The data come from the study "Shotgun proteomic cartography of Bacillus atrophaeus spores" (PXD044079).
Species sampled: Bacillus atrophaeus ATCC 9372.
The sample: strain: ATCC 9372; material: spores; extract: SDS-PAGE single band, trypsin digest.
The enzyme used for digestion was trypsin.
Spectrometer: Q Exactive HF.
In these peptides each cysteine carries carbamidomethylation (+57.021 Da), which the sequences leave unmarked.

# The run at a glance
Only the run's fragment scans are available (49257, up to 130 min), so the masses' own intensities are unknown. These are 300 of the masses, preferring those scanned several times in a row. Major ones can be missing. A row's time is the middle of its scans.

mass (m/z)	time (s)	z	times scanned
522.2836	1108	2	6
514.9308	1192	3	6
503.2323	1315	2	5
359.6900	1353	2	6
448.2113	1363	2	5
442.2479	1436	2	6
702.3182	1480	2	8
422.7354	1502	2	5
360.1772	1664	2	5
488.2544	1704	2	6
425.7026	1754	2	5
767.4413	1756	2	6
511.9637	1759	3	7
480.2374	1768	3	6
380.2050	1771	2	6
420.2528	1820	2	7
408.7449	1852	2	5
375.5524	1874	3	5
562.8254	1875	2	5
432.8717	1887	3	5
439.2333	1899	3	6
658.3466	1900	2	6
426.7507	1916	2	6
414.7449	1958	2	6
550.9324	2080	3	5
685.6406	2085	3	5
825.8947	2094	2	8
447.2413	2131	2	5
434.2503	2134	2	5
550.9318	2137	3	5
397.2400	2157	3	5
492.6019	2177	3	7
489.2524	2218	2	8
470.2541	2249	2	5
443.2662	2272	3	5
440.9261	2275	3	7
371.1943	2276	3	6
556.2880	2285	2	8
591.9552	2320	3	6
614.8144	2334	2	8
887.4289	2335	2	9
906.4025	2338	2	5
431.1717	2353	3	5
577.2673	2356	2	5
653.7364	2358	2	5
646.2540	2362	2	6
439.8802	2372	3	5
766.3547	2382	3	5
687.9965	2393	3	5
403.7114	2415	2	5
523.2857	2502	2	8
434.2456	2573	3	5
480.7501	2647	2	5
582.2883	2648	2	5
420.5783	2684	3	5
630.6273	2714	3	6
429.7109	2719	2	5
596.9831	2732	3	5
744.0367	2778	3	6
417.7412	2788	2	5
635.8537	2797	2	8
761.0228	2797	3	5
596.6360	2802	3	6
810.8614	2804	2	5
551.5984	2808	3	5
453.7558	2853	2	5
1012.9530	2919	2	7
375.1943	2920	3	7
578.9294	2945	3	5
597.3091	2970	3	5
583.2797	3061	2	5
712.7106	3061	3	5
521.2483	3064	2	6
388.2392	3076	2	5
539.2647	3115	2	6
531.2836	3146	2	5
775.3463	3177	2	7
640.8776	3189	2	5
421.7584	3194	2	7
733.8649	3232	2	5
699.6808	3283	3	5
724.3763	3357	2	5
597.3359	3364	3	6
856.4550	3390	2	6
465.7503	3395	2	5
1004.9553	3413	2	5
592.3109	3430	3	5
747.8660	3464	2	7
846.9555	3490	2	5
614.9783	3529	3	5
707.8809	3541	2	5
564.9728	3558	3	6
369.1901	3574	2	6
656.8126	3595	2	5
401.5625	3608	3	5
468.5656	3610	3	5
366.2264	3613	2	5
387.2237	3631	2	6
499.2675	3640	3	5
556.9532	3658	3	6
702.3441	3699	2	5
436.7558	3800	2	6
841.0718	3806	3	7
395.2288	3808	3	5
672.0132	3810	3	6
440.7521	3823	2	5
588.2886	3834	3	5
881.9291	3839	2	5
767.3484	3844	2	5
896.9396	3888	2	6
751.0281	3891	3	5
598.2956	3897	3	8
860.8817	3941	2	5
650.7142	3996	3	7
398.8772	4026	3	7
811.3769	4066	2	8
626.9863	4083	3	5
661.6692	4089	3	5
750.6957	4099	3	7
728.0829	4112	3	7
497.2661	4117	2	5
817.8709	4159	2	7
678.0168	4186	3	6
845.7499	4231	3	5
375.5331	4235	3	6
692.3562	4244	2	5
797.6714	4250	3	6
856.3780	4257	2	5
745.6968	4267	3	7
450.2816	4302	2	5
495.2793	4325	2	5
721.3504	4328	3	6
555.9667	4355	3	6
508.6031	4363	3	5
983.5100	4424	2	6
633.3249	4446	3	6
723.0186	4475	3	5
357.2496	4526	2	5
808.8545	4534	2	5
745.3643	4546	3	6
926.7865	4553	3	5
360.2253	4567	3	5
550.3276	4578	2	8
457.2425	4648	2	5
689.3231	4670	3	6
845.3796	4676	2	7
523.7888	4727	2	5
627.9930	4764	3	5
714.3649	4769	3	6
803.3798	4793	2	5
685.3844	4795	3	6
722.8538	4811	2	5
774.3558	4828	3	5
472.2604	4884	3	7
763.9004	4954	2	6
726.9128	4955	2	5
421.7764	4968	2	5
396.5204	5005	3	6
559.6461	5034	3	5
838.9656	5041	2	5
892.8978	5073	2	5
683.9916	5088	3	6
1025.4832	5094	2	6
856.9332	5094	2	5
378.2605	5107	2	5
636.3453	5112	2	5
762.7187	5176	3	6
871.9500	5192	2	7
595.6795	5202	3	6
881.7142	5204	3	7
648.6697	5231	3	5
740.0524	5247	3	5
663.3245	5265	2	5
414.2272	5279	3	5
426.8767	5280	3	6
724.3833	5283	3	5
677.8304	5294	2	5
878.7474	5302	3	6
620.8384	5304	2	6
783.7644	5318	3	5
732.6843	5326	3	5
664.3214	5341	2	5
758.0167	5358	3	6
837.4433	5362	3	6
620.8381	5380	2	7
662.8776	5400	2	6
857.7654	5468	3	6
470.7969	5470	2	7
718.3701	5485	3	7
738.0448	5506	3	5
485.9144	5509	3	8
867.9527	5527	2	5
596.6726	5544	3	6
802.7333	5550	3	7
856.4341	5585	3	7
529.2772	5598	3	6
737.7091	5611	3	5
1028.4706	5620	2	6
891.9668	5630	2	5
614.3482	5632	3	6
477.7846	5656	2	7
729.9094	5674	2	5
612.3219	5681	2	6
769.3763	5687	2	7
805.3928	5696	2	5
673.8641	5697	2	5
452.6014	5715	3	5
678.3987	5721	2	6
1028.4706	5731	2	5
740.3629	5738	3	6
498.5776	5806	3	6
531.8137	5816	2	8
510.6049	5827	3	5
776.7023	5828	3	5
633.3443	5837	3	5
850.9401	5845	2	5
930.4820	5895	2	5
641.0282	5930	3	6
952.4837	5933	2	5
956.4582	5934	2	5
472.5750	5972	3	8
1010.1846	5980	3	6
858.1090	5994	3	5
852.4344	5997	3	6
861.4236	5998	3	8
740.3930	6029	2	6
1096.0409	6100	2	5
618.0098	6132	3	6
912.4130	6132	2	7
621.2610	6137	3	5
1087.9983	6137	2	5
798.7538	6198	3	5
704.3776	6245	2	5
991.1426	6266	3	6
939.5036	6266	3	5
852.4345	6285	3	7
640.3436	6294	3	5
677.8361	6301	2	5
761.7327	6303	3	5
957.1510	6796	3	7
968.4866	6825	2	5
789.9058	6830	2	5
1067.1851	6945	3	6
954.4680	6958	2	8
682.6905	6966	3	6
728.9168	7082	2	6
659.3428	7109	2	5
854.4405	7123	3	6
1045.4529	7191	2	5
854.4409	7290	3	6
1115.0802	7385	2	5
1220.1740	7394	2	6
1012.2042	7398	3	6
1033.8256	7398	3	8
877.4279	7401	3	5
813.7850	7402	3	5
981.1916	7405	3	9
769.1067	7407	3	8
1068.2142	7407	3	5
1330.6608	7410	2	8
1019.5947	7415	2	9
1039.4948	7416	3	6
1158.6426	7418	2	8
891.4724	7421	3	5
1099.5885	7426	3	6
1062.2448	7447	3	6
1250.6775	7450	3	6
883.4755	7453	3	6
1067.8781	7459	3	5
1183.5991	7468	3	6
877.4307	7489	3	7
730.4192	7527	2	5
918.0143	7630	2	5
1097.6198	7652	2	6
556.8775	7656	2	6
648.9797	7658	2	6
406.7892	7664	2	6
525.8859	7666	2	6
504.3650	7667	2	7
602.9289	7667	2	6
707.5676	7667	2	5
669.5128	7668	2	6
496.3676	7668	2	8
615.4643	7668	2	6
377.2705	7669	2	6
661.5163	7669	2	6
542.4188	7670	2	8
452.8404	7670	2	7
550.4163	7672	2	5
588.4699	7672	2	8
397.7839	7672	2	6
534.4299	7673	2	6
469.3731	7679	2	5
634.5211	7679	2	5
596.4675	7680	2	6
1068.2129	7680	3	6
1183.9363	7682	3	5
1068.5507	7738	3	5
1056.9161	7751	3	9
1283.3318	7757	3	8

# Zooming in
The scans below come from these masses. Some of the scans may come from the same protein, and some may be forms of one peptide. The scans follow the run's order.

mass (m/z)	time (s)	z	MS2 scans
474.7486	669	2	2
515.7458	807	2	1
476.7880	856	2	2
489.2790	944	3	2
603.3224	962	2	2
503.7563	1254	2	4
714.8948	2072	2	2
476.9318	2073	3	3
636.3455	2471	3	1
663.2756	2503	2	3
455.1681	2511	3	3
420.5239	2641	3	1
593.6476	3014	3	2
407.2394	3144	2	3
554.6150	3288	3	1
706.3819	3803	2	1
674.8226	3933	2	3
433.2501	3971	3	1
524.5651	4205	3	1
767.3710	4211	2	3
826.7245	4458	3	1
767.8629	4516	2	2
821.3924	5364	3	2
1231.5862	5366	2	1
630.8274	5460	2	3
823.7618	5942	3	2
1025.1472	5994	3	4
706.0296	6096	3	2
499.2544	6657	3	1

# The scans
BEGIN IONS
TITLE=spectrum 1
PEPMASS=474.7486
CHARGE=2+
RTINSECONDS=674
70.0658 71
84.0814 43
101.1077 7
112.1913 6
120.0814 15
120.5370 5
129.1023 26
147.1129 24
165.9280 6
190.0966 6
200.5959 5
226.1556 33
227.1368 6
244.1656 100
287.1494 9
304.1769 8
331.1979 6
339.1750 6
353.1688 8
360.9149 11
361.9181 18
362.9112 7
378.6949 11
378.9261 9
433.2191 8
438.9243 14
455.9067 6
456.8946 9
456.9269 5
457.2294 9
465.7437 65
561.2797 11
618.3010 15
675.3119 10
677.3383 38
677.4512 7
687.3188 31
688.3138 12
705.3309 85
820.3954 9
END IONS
Match: FREQGSPK, high, 99%
Peak labels: 70.07: Imm-P, 84.08: Imm-K-17, 101.11: Imm-K, 120.08: Imm-F, 129.10: y1-18, 147.11: y1, 226.16: y2-18, 227.14: y2-17, 244.17: y2, 287.15: b2-17, 304.18: b2, 331.20: y3, 353.17: b6^2, 433.22: b3, 465.74: parent-18^2, 561.28: b4, 618.30: b5, 677.34: a6, 687.32: b6-18, 705.33: b6

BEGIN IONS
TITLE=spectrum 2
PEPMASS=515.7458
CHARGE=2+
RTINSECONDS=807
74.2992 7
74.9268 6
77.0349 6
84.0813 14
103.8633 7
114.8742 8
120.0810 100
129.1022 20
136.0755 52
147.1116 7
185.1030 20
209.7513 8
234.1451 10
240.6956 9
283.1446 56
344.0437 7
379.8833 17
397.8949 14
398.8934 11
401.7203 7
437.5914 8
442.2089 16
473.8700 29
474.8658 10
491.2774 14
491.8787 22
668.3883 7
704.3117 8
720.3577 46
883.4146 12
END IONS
Match: FYNDKESK, high, 99%
Peak labels: 84.08: Imm-K-17, 120.08: Imm-F, 129.10: y1-18, 136.08: Imm-Y, 147.11: y1, 234.15: y2, 283.14: a2, 442.21: y7^2, 491.28: y4, 720.36: y6, 883.41: y7

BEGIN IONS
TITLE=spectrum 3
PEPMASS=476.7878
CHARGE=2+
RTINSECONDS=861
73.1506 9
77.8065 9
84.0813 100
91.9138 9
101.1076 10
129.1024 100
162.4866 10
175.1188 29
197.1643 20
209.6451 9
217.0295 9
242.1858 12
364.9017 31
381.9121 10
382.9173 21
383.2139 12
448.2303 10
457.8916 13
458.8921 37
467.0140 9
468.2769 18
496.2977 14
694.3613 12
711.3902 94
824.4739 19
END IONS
Match: KLSQLAHR, high, 99%
Peak labels: 84.08: Imm-K-17, 101.11: a1, 175.12: y1, 242.19: b2, 383.21: y3, 468.28: parent-17^2, 496.30: y4, 694.36: y6-17, 711.39: y6, 824.47: y7

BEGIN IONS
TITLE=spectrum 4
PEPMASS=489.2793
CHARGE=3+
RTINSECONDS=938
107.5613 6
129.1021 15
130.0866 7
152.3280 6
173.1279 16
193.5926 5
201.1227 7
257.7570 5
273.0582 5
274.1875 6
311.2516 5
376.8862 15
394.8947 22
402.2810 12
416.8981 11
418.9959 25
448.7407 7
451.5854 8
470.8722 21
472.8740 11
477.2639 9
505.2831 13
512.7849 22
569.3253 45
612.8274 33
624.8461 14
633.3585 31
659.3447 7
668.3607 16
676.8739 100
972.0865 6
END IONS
Match: LSQLAHREEVRK, high, 99%
Peak labels: 129.10: y1-18, 130.09: y1-17, 173.13: a2, 201.12: b2, 402.28: y3, 451.59: y11^3, 477.26: y7^2, 512.78: y8^2, 569.33: y9^2, 624.85: y10-17^2, 633.36: y10^2, 668.36: y11-17^2, 676.87: y11^2

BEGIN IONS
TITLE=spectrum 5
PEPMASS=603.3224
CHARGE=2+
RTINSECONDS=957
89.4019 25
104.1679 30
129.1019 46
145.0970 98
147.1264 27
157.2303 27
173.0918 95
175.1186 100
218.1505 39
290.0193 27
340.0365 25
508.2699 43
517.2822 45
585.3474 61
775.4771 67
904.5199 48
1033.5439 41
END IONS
Match: TAEETTNLKAK, fairly high, 90%
Peak labels: 129.10: y1-18, 145.10: a2, 173.09: b2, 218.15: y2, 508.27: y9-18^2, 517.28: y9^2, 775.48: y7, 904.52: y8, 1033.54: y9

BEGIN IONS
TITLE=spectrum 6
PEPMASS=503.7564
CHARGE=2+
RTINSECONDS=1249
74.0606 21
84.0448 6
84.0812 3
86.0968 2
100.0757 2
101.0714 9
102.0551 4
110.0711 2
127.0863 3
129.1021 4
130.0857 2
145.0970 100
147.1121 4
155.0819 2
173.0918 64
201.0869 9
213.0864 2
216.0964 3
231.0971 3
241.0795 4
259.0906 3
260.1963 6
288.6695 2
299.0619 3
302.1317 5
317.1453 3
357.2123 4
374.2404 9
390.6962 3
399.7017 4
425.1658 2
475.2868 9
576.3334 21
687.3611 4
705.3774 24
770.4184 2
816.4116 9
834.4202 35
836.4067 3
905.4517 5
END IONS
Against scan 5, the neutral mass is about 199.13 Da lighter. Recurring here: scan 5's b2. Shifted by that mass: scan 5's y7 to 576.33 (y5 here), y8 to 705.38 (y6 here), y9 to 834.42 (y7 here).
Match: TAEETTNLK, high, 99%
Peak labels: 74.06: a1, 84.04: Imm-E-18, 84.08: Imm-K-17, 86.10: Imm-L/I, 102.06: Imm-E, 129.10: y1-18, 130.09: y1-17, 145.10: a2, 147.11: y1, 155.08: b2-18, 173.09: b2, 201.09: int(AE), 213.09: int(ET-18), 216.10: int(TN), 231.10: int(ET), 241.08: int(EE-18), 259.09: int(EE), 260.20: y2, 288.67: y5^2, 302.13: b3, 317.15: int(TTN), 357.21: y3-17, 374.24: y3, 475.29: y4, 576.33: y5, 687.36: y6-18, 705.38: y6, 816.41: y7-18, 834.42: y7, 905.45: y8

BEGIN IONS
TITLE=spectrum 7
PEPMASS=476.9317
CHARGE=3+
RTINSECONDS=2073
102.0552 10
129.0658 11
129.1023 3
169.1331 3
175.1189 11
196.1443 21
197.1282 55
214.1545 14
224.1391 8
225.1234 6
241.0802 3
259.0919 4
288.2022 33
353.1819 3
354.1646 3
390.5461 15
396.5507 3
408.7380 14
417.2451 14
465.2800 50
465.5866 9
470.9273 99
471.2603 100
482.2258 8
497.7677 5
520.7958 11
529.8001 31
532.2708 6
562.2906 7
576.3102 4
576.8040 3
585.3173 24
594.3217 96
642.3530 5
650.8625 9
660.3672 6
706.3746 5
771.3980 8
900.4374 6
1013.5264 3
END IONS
Match: QIEEIRKDELR, high, 99%
Peak labels: 102.06: Imm-E, 175.12: y1, 214.15: a2, 224.14: b2-18, 225.12: b2-17, 241.08: int(EE-18), 259.09: int(EE), 288.20: y2, 353.18: b3-18, 354.16: b3-17, 396.55: y9^3, 408.74: y6^2, 417.25: y3, 465.28: y7^2, 470.93: parent-18^3, 471.26: parent-17^3, 482.23: b4-18, 497.77: b8-18^2, 520.80: y8-18^2, 529.80: y8^2, 532.27: y4, 562.29: b9-18^2, 585.32: y9-18^2, 594.32: y9^2, 642.35: y5-18, 650.86: y10^2, 660.37: y5

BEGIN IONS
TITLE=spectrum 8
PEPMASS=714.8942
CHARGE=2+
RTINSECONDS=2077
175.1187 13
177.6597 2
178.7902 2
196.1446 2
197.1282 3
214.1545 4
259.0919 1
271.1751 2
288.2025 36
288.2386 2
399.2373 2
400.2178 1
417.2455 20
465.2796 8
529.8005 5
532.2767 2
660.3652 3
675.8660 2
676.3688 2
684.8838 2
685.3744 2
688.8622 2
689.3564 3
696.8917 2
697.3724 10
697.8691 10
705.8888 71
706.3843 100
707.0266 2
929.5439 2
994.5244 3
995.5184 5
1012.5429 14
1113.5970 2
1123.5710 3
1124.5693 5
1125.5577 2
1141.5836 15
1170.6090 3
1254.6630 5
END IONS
Same neutral mass as scan 7, at another charge and at about the same time. The peaks in common include that scan's y1, y2, y3, y4, y5, y7^2 and y8^2.
Match: QIEEIRKDELR, high, 99%
Peak labels: 175.12: y1, 214.15: a2, 259.09: int(EE), 271.18: y2-17, 288.20: y2, 399.24: y3-18, 400.22: y3-17, 417.25: y3, 465.28: y7^2, 529.80: y8^2, 532.28: y4, 660.37: y5, 705.89: parent-18^2, 706.38: parent-17^2, 929.54: y7, 994.52: b8-18, 995.52: b8-17, 1012.54: b8, 1123.57: b9-18, 1141.58: b9, 1170.61: y9-17, 1254.66: b10

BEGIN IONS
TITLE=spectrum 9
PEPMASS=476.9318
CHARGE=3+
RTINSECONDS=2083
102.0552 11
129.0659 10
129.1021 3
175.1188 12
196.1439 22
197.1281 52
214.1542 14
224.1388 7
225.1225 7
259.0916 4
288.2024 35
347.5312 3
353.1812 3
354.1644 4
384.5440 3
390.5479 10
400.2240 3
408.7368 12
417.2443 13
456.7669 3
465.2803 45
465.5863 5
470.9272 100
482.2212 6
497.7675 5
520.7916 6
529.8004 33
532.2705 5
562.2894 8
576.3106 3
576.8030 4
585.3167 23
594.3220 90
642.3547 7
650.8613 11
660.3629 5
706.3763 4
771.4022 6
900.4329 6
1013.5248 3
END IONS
The same neutral mass as scan 8, in a different charge state and at about the same time. Recurring here: that scan's y1, y2, y3, y4, y5, y7^2 and y8^2.
Match: QIEEIRKDELR, high, 99%
Peak labels: 102.06: Imm-E, 175.12: y1, 214.15: a2, 224.14: b2-18, 225.12: b2-17, 259.09: int(EE), 288.20: y2, 353.18: b3-18, 354.16: b3-17, 408.74: y6^2, 417.24: y3, 456.77: y7-17^2, 465.28: y7^2, 470.93: parent-18^3, 482.22: b4-18, 497.77: b8-18^2, 520.79: y8-18^2, 529.80: y8^2, 532.27: y4, 562.29: b9-18^2, 585.32: y9-18^2, 594.32: y9^2, 642.35: y5-18, 650.86: y10^2, 660.36: y5

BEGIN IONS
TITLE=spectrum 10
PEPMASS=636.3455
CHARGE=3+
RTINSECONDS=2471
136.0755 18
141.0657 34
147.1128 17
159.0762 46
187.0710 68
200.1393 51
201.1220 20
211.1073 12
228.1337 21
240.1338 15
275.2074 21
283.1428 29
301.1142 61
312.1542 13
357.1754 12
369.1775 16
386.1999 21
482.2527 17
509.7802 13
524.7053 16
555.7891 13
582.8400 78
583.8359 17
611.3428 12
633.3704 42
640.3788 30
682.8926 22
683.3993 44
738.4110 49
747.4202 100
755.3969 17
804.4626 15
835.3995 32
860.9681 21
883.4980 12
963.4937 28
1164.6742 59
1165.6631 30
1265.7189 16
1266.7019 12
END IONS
Match: GENIEVTPALKDHVEKK, high, 99%
Peak labels: 147.11: y1, 159.08: a2, 187.07: b2, 200.14: int(NI-28), 201.12: int(VT), 228.13: int(NI), 275.21: y2, 301.11: b3, 357.18: int(ENI), 582.84: y10^2, 640.38: y5, 682.89: y12^2, 738.41: y13-18^2, 747.42: y13^2, 755.40: y6, 883.50: y7, 1164.67: y10, 1265.72: y11

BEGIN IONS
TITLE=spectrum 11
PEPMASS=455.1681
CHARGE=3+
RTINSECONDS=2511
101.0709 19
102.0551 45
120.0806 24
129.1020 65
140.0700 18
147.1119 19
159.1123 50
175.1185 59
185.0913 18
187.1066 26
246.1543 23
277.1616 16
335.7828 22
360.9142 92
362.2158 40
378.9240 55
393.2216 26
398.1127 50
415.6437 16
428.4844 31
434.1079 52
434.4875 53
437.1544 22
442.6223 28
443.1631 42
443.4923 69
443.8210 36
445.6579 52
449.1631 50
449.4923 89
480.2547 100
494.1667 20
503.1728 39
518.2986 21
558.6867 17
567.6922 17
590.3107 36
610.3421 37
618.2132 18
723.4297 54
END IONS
Match: QTEDCPDSFAR, carrying a calcium ion in place of two protons (+37.947 Da) at an undetermined site, fairly high, 90%
Peak labels: 101.07: a1, 102.06: Imm-E, 120.08: Imm-F, 175.12: y1, 246.15: y2, 335.78: y8^3, 393.22: y3, 445.66: y7^2, 449.16: parent-18^3, 449.49: parent-17^3, 480.25: y4, 494.17: y8-18^2, 503.17: y8^2, 558.69: y9-18^2, 567.69: y9^2, 618.21: y10^2

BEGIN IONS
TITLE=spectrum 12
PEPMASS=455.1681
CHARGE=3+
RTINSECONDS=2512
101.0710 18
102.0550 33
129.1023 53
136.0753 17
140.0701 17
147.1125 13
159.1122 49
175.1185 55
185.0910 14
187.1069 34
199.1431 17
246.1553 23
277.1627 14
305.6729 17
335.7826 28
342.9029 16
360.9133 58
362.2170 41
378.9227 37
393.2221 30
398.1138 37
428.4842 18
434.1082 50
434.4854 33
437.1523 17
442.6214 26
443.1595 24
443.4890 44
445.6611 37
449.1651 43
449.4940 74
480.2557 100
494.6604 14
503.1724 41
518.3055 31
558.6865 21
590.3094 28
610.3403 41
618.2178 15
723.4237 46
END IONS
The same precursor as scan 11 and at about the same time. A modification may sit on another residue here, which would move the fragments between the two sites. Recurring here: scan 11's y1, y2, y3, y4, y8^2, y8^3 and y10^2.
Match: QTEDCPDSFAR with a calcium ion in place of two protons (+37.947 Da) (unlocalised), fairly high, 90%
Peak labels: 101.07: a1, 102.06: Imm-E, 175.12: y1, 246.16: y2, 335.78: y8^3, 393.22: y3, 449.17: parent-18^3, 449.49: parent-17^3, 480.26: y4, 494.66: y8-17^2, 503.17: y8^2, 558.69: y9-18^2, 618.22: y10^2

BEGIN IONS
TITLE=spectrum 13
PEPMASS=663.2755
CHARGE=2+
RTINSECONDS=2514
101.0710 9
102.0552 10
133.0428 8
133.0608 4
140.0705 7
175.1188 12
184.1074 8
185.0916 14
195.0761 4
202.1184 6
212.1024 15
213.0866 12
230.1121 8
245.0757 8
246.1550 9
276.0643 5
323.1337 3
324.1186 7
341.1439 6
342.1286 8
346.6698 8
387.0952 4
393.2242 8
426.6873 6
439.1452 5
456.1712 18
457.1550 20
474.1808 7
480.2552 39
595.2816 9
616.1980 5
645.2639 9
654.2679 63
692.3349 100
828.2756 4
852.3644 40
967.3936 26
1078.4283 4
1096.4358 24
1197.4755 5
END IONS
Against scan 11, the neutral mass is about 37.95 Da lighter. The peaks in common include that scan's y1, y2, y3 and y4. Moved by the same mass, divided by the ion's charge: that scan's y7^2 to 426.69.
Match: QTEDCPDSFAR, high, 99%
Peak labels: 101.07: a1, 102.06: Imm-E, 133.04: Imm-C(cam), 175.12: y1, 202.12: a2, 212.10: b2-18, 213.09: b2-17, 230.11: b2, 245.08: int(ED), 246.16: y2, 276.06: int(DC), 341.14: b3-18, 342.13: b3-17, 346.67: y6^2, 393.22: y3, 426.69: y7^2, 456.17: b4-18, 457.16: b4-17, 474.18: b4, 480.26: y4, 595.28: y5, 616.20: b5-18, 654.27: parent-18^2, 692.33: y6, 828.28: b7-18, 852.36: y7, 967.39: y8, 1078.43: y9-18, 1096.44: y9, 1197.48: y10

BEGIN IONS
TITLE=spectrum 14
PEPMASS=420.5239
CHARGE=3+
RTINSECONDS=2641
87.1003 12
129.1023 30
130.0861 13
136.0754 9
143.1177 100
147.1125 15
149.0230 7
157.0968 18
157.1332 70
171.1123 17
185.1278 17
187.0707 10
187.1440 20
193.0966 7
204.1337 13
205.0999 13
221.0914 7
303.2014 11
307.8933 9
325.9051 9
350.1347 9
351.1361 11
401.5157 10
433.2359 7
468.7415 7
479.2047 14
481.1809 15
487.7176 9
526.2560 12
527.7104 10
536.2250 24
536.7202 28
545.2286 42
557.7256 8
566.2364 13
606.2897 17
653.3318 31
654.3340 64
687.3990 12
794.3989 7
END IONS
Match: GLDAAFKDEQK and a calcium ion in place of two protons (+37.947 Da), position not fixed by the fragments, low, 40%; or something else, low, 60%
Peak labels: 129.10: y1-18, 130.09: y1-17, 143.12: a2, 147.11: y1, 171.11: b2, 401.52: y10^3, 468.74: y8^2, 536.23: y9-18^2, 536.72: y9-17^2, 545.23: y9^2, 794.40: y6

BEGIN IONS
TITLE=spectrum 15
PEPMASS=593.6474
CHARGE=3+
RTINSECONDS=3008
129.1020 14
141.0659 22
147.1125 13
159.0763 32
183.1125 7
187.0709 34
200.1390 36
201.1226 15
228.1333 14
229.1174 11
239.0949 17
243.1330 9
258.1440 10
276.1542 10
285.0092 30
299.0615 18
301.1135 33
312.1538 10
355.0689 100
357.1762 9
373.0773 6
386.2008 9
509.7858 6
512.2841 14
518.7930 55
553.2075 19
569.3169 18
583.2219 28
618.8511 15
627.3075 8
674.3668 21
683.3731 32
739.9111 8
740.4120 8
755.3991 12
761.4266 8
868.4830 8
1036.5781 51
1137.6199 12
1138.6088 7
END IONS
Compared with scan 10, this peptide measures about 128.09 Da lighter. Recurring here: that scan's b2, b3 and y1. Shifted by that mass, divided by the ion's charge: scan 10's y5 to 512.28 (y4 here), y6 to 627.31 (y5 here), y7 to 755.40 (y6 here), y10 to 1036.58 (y9 here), y10^2 to 518.79 (y9^2 here).
Match: GENIEVTPALKDHVEK, high, 99%
Peak labels: 129.10: y1-18, 147.11: y1, 159.08: a2, 183.11: int(VT-18), 187.07: b2, 200.14: int(NI-28), 201.12: int(VT), 228.13: int(NI), 229.12: int(EV), 243.13: int(IE), 258.14: y2-18, 276.15: y2, 301.11: b3, 357.18: int(ENI), 509.79: y9-18^2, 512.28: y4, 518.79: y9^2, 569.32: y10^2, 618.85: y11^2, 627.31: y5, 674.37: y12-18^2, 683.37: y12^2, 739.91: y13^2, 740.41: y13^2 M+1, 755.40: y6, 868.48: y7, 1036.58: y9, 1137.62: y10

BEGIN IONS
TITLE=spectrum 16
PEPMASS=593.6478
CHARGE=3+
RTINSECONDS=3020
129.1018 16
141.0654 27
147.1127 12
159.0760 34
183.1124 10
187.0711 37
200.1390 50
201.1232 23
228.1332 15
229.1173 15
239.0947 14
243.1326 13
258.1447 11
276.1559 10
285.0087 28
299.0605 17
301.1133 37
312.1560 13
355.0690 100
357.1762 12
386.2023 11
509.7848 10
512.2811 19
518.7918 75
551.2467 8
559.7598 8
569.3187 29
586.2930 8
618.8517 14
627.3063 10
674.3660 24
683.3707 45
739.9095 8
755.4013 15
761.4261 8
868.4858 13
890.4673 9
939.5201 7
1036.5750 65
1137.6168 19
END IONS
Same precursor as scan 15 and at about the same time. Recurring here: that scan's y7, y9, y9^2, y10, y10^2, y11^2, y12^2 and y13^2.
Match: GENIEVTPALKDHVEK, high, 99%
Peak labels: 129.10: y1-18, 147.11: y1, 159.08: a2, 183.11: int(VT-18), 187.07: b2, 200.14: int(NI-28), 201.12: int(VT), 228.13: int(NI), 229.12: int(EV), 243.13: int(IE), 258.14: y2-18, 276.16: y2, 301.11: b3, 357.18: int(ENI), 509.78: y9-18^2, 512.28: y4, 518.79: y9^2, 569.32: y10^2, 618.85: y11^2, 627.31: y5, 674.37: y12-18^2, 683.37: y12^2, 739.91: y13^2, 755.40: y6, 868.49: y7, 939.52: y8, 1036.58: y9, 1137.62: y10

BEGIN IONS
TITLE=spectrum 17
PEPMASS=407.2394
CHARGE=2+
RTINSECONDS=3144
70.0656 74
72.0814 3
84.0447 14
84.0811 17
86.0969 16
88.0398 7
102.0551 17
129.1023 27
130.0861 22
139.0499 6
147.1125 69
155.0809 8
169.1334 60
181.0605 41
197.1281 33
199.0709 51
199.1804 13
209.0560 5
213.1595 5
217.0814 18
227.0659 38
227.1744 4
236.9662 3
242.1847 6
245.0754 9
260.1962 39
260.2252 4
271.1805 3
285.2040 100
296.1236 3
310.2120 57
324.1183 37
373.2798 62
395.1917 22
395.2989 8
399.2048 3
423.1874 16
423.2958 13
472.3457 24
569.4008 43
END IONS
Match: EDPVLIK, high, 99%
Peak labels: 70.07: Imm-P, 72.08: Imm-V, 84.04: Imm-E-18, 84.08: Imm-K-17, 86.10: Imm-L/I, 88.04: Imm-D, 102.06: a1, 129.10: y1-18, 130.09: y1-17, 147.11: y1, 169.13: int(PV-28), 197.13: int(PV), 199.18: int(LI-28), 213.16: int(VL), 217.08: a2, 227.07: b2-18, 227.17: int(LI), 242.18: y2-18, 245.08: b2, 260.20: y2, 285.20: y5^2, 310.21: int(PVL), 324.12: b3-18, 373.28: y3, 423.19: b4-18, 423.30: int(PVLI), 472.35: y4, 569.40: y5

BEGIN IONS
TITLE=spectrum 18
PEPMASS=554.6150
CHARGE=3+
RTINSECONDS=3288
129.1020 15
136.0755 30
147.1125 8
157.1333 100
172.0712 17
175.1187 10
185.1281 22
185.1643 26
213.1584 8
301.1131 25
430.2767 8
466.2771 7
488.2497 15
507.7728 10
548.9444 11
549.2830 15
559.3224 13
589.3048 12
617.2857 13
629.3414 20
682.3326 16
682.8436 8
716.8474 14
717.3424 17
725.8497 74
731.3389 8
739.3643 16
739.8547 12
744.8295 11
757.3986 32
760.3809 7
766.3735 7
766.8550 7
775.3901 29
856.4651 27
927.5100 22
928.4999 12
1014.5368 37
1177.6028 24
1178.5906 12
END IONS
Match: AINGEYSAVQYYRK, high, 99%
Peak labels: 129.10: y1-18, 136.08: Imm-Y, 147.11: y1, 157.13: a2, 172.07: int(NG), 185.13: b2, 301.11: int(NGE), 466.28: y3, 507.77: y8^2, 548.94: parent-17^3, 549.28: parent-17^3 M+1, 589.30: y9^2, 629.34: y4, 682.33: y11^2, 739.36: y12^2, 757.40: y5, 856.47: y6, 927.51: y7, 1014.54: y8, 1177.60: y9

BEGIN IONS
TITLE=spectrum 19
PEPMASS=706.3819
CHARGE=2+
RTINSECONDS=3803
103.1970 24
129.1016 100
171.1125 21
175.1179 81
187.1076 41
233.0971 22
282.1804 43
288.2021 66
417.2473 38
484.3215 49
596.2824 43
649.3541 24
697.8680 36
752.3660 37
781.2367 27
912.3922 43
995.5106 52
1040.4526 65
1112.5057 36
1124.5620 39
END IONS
Relative to scan 7, this peptide measures about 17.02 Da lighter. Recurring here: that scan's y1, y2 and y3.
Match: [Gln->pyro-Glu]-QIEEIRKDELR, fairly high, 90%
Peak labels: 175.12: y1, 288.20: y2, 417.25: y3, 596.28: b5, 697.87: parent-17^2, 995.51: b8, 1124.56: b9

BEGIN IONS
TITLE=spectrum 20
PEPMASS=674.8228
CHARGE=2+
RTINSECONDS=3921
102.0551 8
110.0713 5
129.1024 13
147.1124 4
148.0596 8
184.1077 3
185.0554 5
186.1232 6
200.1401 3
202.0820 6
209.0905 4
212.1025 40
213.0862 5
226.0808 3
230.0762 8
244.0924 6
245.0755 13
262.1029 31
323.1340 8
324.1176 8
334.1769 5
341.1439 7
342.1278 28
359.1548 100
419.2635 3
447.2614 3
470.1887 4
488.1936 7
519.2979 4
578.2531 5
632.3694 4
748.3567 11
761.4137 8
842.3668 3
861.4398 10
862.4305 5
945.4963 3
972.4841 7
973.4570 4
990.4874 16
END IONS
Match: NDGKYGLIEPNE, high, 99%
Peak labels: 102.06: Imm-E, 148.06: y1, 184.11: int(PN-28), 186.12: int(GK), 202.08: a2, 212.10: int(PN), 230.08: b2, 244.09: y2-18, 245.08: y2-17, 262.10: y2, 334.18: int(YGL), 341.14: y3-18, 342.13: y3-17, 359.15: y3, 447.26: int(YGLI), 470.19: y4-18, 488.19: y4, 578.25: b5, 748.36: b7, 861.44: b8, 972.48: b9-18, 973.46: b9-17, 990.49: b9

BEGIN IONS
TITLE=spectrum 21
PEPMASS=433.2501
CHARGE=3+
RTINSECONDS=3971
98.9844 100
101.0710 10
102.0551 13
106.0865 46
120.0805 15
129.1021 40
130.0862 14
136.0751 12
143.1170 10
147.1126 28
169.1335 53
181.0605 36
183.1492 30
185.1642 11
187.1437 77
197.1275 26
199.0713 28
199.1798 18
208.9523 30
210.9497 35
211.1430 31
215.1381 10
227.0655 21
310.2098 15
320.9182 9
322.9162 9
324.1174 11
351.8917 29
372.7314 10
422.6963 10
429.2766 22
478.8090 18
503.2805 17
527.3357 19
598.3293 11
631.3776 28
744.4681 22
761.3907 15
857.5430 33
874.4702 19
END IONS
Against scan 17, the neutral mass is about 484.26 Da heavier. The peaks in common include scan 17's y1. Shifted by that mass, divided by the ion's charge: that scan's y3 to 857.54 (y7 here), y5^2 to 527.34 (y9^2 here).
Match: EDPVLIKNLEK, high, 99%
Peak labels: 102.06: a1, 129.10: y1-18, 130.09: y1-17, 147.11: y1, 227.07: b2-18, 310.21: int(PVL), 324.12: b3-18, 351.89: y9^3, 372.73: y6^2, 429.28: y7^2, 478.81: y8^2, 503.28: y4, 527.34: y9^2, 631.38: y5, 857.54: y7

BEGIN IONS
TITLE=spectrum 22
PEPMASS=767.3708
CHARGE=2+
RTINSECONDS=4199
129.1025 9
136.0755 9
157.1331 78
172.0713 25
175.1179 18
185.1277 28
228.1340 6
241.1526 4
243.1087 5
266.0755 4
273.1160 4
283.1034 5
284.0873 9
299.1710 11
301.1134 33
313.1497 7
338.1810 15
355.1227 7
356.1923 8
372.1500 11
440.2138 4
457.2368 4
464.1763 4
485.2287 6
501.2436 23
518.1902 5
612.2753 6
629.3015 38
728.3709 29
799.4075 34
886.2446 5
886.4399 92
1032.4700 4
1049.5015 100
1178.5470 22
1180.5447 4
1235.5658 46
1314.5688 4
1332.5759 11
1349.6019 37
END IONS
Compared with scan 18, the neutral mass is about 128.10 Da lighter. Recurring here: that scan's b2. Moved by the same mass: scan 18's y3 to 338.18 (y2 here), y4 to 501.24 (y3 here), y5 to 629.30 (y4 here), y6 to 728.37 (y5 here), y7 to 799.41 (y6 here).
Match: AINGEYSAVQYYR, high, 99%
Peak labels: 136.08: Imm-Y, 157.13: a2, 172.07: int(NG), 175.12: y1, 185.13: b2, 228.13: int(IN), 283.10: int(NGE-18), 299.17: b3, 301.11: int(NGE), 338.18: y2, 356.19: b4, 457.24: a5, 464.18: int(NGEY), 485.23: b5, 501.24: y3, 612.28: y4-17, 629.30: y4, 728.37: y5, 799.41: y6, 886.44: y7, 1032.47: y8-17, 1049.50: y8, 1178.55: y9, 1235.57: y10, 1332.58: y11-17, 1349.60: y11

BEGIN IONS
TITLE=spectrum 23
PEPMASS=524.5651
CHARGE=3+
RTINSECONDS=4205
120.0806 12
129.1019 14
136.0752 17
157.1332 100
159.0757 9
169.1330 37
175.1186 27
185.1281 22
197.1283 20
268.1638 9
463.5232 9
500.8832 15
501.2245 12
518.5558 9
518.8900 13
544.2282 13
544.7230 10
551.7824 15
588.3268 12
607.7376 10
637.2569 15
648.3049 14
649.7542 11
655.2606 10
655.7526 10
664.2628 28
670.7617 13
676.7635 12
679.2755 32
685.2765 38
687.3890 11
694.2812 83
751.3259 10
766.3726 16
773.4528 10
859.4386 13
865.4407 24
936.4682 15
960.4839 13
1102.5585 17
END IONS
Match: no peptide assigned

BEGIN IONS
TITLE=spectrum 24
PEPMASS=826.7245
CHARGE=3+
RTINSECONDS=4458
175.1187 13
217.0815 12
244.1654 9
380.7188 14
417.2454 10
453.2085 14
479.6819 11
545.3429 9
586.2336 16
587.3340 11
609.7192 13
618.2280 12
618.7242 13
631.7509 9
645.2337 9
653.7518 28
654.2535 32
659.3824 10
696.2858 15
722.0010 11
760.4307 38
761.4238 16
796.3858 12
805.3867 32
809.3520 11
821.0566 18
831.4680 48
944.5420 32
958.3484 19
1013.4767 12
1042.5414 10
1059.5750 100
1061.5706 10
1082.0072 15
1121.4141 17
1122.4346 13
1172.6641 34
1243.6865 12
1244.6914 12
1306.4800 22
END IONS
Match: SEVHNEDM[Oxidation]YNAIDLATNKLER, high, 99%
Peak labels: 175.12: y1, 217.08: b2, 380.72: y6^2, 417.25: y3, 453.21: b4, 479.68: b8^2, 545.34: y4, 609.72: b10-17^2, 618.23: b10^2, 618.72: b10^2 M+1, 645.23: b11-17^2, 653.75: b11^2, 654.25: b11^2 M+1, 659.38: y5, 696.29: b6, 760.43: y6, 805.39: parent-64^3, 821.06: parent-17^3, 831.47: y7, 944.54: y8, 958.35: b8, 1013.48: y17^2, 1042.54: y9-17, 1059.58: y9, 1082.01: y18^2, 1121.41: b9, 1172.66: y10, 1243.69: y11, 1244.69: y11 M+1

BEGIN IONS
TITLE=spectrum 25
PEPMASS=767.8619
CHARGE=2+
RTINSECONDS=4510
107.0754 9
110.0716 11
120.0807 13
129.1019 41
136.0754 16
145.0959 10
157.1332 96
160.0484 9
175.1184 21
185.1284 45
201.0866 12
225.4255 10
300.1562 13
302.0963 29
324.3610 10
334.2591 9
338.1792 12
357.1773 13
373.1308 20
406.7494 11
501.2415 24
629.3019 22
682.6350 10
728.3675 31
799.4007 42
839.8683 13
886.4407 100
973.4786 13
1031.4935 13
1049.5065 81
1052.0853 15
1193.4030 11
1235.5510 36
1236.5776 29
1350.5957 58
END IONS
Relative to scan 22, this peptide measures about 0.98 Da heavier. Shared peaks include scan 22's y2, y3, y4, y5, y6, y7, y8 and y10. Moved by the same mass: that scan's b3 to 300.16, b4 to 357.18, y11 to 1350.60.
Match: AIN[Deamidated]GEYSAVQYYR, high, 99%
Peak labels: 136.08: Imm-Y, 157.13: a2, 175.12: y1, 185.13: b2, 300.16: b3, 302.10: int(N[Deamidated]GE), 338.18: y2, 357.18: b4, 501.24: y3, 629.30: y4, 728.37: y5, 799.40: y6, 886.44: y7, 1031.49: y8-18, 1049.51: y8, 1235.55: y10, 1350.60: y11

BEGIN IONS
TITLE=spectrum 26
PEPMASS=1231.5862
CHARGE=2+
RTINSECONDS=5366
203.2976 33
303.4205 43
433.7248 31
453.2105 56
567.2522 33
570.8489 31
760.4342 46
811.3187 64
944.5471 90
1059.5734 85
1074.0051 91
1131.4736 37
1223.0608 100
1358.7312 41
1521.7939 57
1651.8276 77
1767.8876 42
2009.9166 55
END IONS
Against scan 24, this peptide measures about 15.99 Da lighter. The peaks in common include that scan's b4, y6, y8 and y9. Shifted by that mass, divided by the ion's charge: that scan's y18^2 to 1074.01.
Match: SEVHNEDMYNAIDLATNKLER, fairly high, 90%
Peak labels: 453.21: b4, 567.25: b5, 760.43: y6, 811.32: b7, 944.55: y8, 1059.57: y9, 1074.01: y18^2, 1223.06: parent-17^2, 1651.83: y14

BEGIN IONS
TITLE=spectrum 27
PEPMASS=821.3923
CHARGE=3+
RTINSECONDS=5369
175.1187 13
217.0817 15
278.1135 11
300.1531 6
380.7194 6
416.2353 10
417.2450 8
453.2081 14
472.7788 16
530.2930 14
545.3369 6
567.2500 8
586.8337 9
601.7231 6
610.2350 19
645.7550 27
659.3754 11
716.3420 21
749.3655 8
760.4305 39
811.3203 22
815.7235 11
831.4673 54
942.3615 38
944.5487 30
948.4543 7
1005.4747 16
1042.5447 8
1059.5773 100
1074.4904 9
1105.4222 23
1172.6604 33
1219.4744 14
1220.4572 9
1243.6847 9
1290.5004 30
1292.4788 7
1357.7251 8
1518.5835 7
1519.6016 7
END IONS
Same neutral mass as scan 26, in a different charge state and at about the same time. Recurring here: scan 26's b4, b5, b7, y6, y8 and y9.
Match: SEVHNEDMYNAIDLATNKLER, high, 99%
Peak labels: 175.12: y1, 217.08: b2, 278.11: int(YN), 300.15: int(AID), 380.72: y6^2, 416.24: y7^2, 417.25: y3, 453.21: b4, 472.78: y8^2, 530.29: y9^2, 545.34: y4, 567.25: b5, 586.83: y10^2, 601.72: b10-17^2, 610.24: b10^2, 645.76: b11^2, 659.38: y5, 716.34: y18^3, 749.37: y19^3, 760.43: y6, 811.32: b7, 831.47: y7, 942.36: b8, 944.55: y8, 948.45: y16^2, 1005.47: y17^2, 1042.54: y9-17, 1059.58: y9, 1105.42: b9, 1172.66: y10, 1219.47: b10, 1290.50: b11

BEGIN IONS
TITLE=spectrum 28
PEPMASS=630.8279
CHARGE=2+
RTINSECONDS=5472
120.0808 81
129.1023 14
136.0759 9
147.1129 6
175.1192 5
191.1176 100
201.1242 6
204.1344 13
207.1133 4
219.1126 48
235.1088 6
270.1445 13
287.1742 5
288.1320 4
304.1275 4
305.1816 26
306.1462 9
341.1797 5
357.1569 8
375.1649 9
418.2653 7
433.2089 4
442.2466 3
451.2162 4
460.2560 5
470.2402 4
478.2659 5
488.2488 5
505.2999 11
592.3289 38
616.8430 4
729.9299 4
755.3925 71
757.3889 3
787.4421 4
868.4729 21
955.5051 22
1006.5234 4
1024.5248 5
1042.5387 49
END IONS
Match: AFSSLYSSITGK, high, 99%
Peak labels: 120.08: Imm-F, 129.10: y1-18, 136.08: Imm-Y, 147.11: y1, 191.12: a2, 201.12: int(SL), 204.13: y2, 207.11: int(FS-28), 219.11: b2, 235.11: int(FS), 287.17: y3-18, 288.13: b3-18, 305.18: y3, 306.15: b3, 375.16: b4-18, 418.27: y4, 451.22: int(SSLY), 488.25: b5-18, 505.30: y5, 592.33: y6, 755.39: y7, 868.47: y8, 955.51: y9, 1024.52: y10-18, 1042.54: y10

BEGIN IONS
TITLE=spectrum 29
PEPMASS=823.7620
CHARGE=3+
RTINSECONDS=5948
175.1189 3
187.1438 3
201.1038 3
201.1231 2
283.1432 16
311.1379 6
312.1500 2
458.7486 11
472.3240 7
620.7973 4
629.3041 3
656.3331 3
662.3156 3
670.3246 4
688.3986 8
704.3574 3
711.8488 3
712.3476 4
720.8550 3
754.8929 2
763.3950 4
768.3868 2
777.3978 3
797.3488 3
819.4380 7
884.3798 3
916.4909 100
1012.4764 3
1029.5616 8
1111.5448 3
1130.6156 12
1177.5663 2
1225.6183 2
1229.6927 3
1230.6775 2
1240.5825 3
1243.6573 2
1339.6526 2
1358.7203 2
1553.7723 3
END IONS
Match: FYNDKESKVEVTIPMTDLALR, high, 99%
Peak labels: 175.12: y1, 201.12: int(VT), 283.14: a2, 311.14: b2, 458.75: y8^2, 472.32: y4, 620.80: b10^2, 670.32: b11^2, 688.40: y6, 711.85: b12-18^2, 712.35: b12-17^2, 720.86: b12^2, 768.39: b13-18^2, 777.40: b13^2, 797.35: b6, 819.44: y7, 884.38: b7, 916.49: y8, 1012.48: b8, 1029.56: y9, 1111.54: b9, 1130.62: y10, 1229.69: y11, 1240.58: b10, 1339.65: b11, 1358.72: y12, 1553.77: b13

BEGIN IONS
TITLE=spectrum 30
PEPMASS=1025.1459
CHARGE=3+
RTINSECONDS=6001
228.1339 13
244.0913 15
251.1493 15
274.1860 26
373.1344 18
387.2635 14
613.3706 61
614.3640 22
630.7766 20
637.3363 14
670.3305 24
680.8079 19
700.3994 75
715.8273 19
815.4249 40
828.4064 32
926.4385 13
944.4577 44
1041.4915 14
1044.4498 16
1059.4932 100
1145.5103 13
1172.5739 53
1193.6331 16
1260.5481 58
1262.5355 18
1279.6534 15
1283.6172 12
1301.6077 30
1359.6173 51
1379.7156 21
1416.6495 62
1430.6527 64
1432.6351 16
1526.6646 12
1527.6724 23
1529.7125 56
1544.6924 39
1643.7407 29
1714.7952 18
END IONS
Match: HLFTNGSASETDVAVQDEIDEDSPEIVR, high, 99%
Peak labels: 228.13: int(VQ), 244.09: int(QD), 251.15: b2, 274.19: y2, 373.13: int(QDE), 613.37: y5, 630.78: b12^2, 670.33: b6, 700.40: y6, 715.83: b14^2, 815.42: y7, 828.41: b8, 944.46: y8, 1041.49: y9-18, 1059.49: y9, 1145.51: b11, 1172.57: y10, 1260.55: b12, 1283.62: y11-18, 1301.61: y11, 1359.62: b13, 1416.65: y12, 1430.65: b14, 1527.67: y13-17, 1529.71: b15, 1544.69: y13, 1714.80: y15

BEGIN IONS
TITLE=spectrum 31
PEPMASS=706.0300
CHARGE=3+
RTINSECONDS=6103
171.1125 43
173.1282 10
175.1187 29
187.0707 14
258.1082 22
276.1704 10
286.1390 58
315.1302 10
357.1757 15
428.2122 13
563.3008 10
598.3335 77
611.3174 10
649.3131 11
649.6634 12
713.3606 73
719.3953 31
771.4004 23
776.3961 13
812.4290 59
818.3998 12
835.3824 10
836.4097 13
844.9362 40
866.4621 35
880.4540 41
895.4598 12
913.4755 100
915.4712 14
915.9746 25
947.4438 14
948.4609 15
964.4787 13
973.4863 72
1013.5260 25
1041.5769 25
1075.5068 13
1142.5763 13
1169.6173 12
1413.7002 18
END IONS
Match: GLDAAFKDEQKTVDFYLR, high, 99%
Peak labels: 171.11: b2, 175.12: y1, 187.07: int(DA), 258.11: int(EQ), 276.17: int(FK), 286.14: b3, 357.18: b4, 428.21: b5, 598.33: y4, 713.36: y5, 771.40: y12^2, 812.43: y6, 818.40: b8, 844.94: y13^2, 880.45: y14^2, 895.46: y7-18, 913.48: y7, 915.97: y15^2, 947.44: b9, 964.48: y16-18^2, 973.49: y16^2, 1041.58: y8, 1075.51: b10, 1413.70: y11

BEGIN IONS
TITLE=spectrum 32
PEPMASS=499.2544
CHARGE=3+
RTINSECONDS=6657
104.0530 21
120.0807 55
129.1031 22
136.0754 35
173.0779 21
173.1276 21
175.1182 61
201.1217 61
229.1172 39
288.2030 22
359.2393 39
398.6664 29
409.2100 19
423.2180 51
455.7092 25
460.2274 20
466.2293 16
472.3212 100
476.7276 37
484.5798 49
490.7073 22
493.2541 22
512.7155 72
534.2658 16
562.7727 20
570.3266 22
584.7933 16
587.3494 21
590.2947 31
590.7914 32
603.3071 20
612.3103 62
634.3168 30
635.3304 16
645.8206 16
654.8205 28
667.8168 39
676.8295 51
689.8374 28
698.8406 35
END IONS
Match: VEVTIPMTDLALR, carrying a calcium ion in place of two protons (+37.947 Da) at an undetermined site, fairly high, 90%
Peak labels: 104.05: Imm-M, 175.12: y1, 201.12: a2, 229.12: b2, 288.20: y2, 359.24: y3, 423.22: y11^3, 466.23: y12^3, 472.32: y4, 493.25: parent-18^3, 534.27: y9^2, 584.79: y10^2, 634.32: y11^2, 689.84: y12-18^2, 698.84: y12^2

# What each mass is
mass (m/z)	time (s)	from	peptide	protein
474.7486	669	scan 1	FREQGSPK	hpf
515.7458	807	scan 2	FYNDKESK	hpf
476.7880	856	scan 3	KLSQLAHR	Electron carrier protein (A0ABN3Z7X8)
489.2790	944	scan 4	LSQLAHREEVRK	Electron carrier protein (A0ABN3Z7X8)
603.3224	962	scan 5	TAEETTNLKAK	Electron carrier protein (A0ABN3Z7X8)
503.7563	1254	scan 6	TAEETTNLK	Electron carrier protein (A0ABN3Z7X8)
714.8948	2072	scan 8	QIEEIRKDELR	Electron carrier protein (A0ABN3Z7X8)
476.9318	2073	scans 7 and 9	QIEEIRKDELR	Electron carrier protein (A0ABN3Z7X8)
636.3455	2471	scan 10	GENIEVTPALKDHVEKK	hpf
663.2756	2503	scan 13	QTEDCPDSFAR	Electron carrier protein (A0ABN3Z7X8)
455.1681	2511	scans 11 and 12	QTEDCPDSFAR and a calcium ion in place of two protons (+37.947 Da), position not fixed by the fragments	Electron carrier protein (A0ABN3Z7X8)
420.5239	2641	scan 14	GLDAAFKDEQK + a calcium ion in place of two protons (+37.947 Da) (site open) (only a guess)	Electron carrier protein (A0ABN3Z7X8), if the peptide is right
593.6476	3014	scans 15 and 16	GENIEVTPALKDHVEK	hpf
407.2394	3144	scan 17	EDPVLIK	Electron carrier protein (A0ABN3Z7X8)
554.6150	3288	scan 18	AINGEYSAVQYYRK	Electron carrier protein (A0ABN3Z7X8)
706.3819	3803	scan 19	[Gln->pyro-Glu]-QIEEIRKDELR	Electron carrier protein (A0ABN3Z7X8)
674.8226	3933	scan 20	NDGKYGLIEPNE	hpf
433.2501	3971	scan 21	EDPVLIKNLEK	Electron carrier protein (A0ABN3Z7X8)
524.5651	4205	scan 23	no label	-
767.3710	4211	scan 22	AINGEYSAVQYYR	Electron carrier protein (A0ABN3Z7X8)
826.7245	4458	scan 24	SEVHNEDM[Oxidation]YNAIDLATNKLER	hpf
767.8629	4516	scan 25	AIN[Deamidated]GEYSAVQYYR	Electron carrier protein (A0ABN3Z7X8)
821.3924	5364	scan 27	SEVHNEDMYNAIDLATNKLER	hpf
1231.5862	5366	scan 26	SEVHNEDMYNAIDLATNKLER	hpf
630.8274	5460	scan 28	AFSSLYSSITGK	Electron carrier protein (A0ABN3Z7X8)
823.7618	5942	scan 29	FYNDKESKVEVTIPMTDLALR	hpf
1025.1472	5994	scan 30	HLFTNGSASETDVAVQDEIDEDSPEIVR	hpf
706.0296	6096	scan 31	GLDAAFKDEQKTVDFYLR	Electron carrier protein (A0ABN3Z7X8)
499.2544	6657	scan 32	VEVTIPMTDLALR + a calcium ion in place of two protons (+37.947 Da) (site open)	hpf

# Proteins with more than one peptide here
- Scans 1, 2, 10, 15, 16, 20, 24, 26, 27, 29, 30 and 32: 9 peptides of Ribosome hibernation promoting factor (hpf, A0ABM5M1D2). These scans cover residues 7-23, 45-86, 99-134 and 177-188 of its 188 residues.
- Scans 3, 4, 5, 6, 7, 8, 9, 11, 12, 13, 17, 18, 19, 21, 22, 25, 28 and 31: 12 peptides of Electron carrier protein (BATR1942_02915, A0ABN3Z7X8). These scans cover residues 14-61, 65-76 and 82-121 of its 145 residues. Scan 14 may belong here too.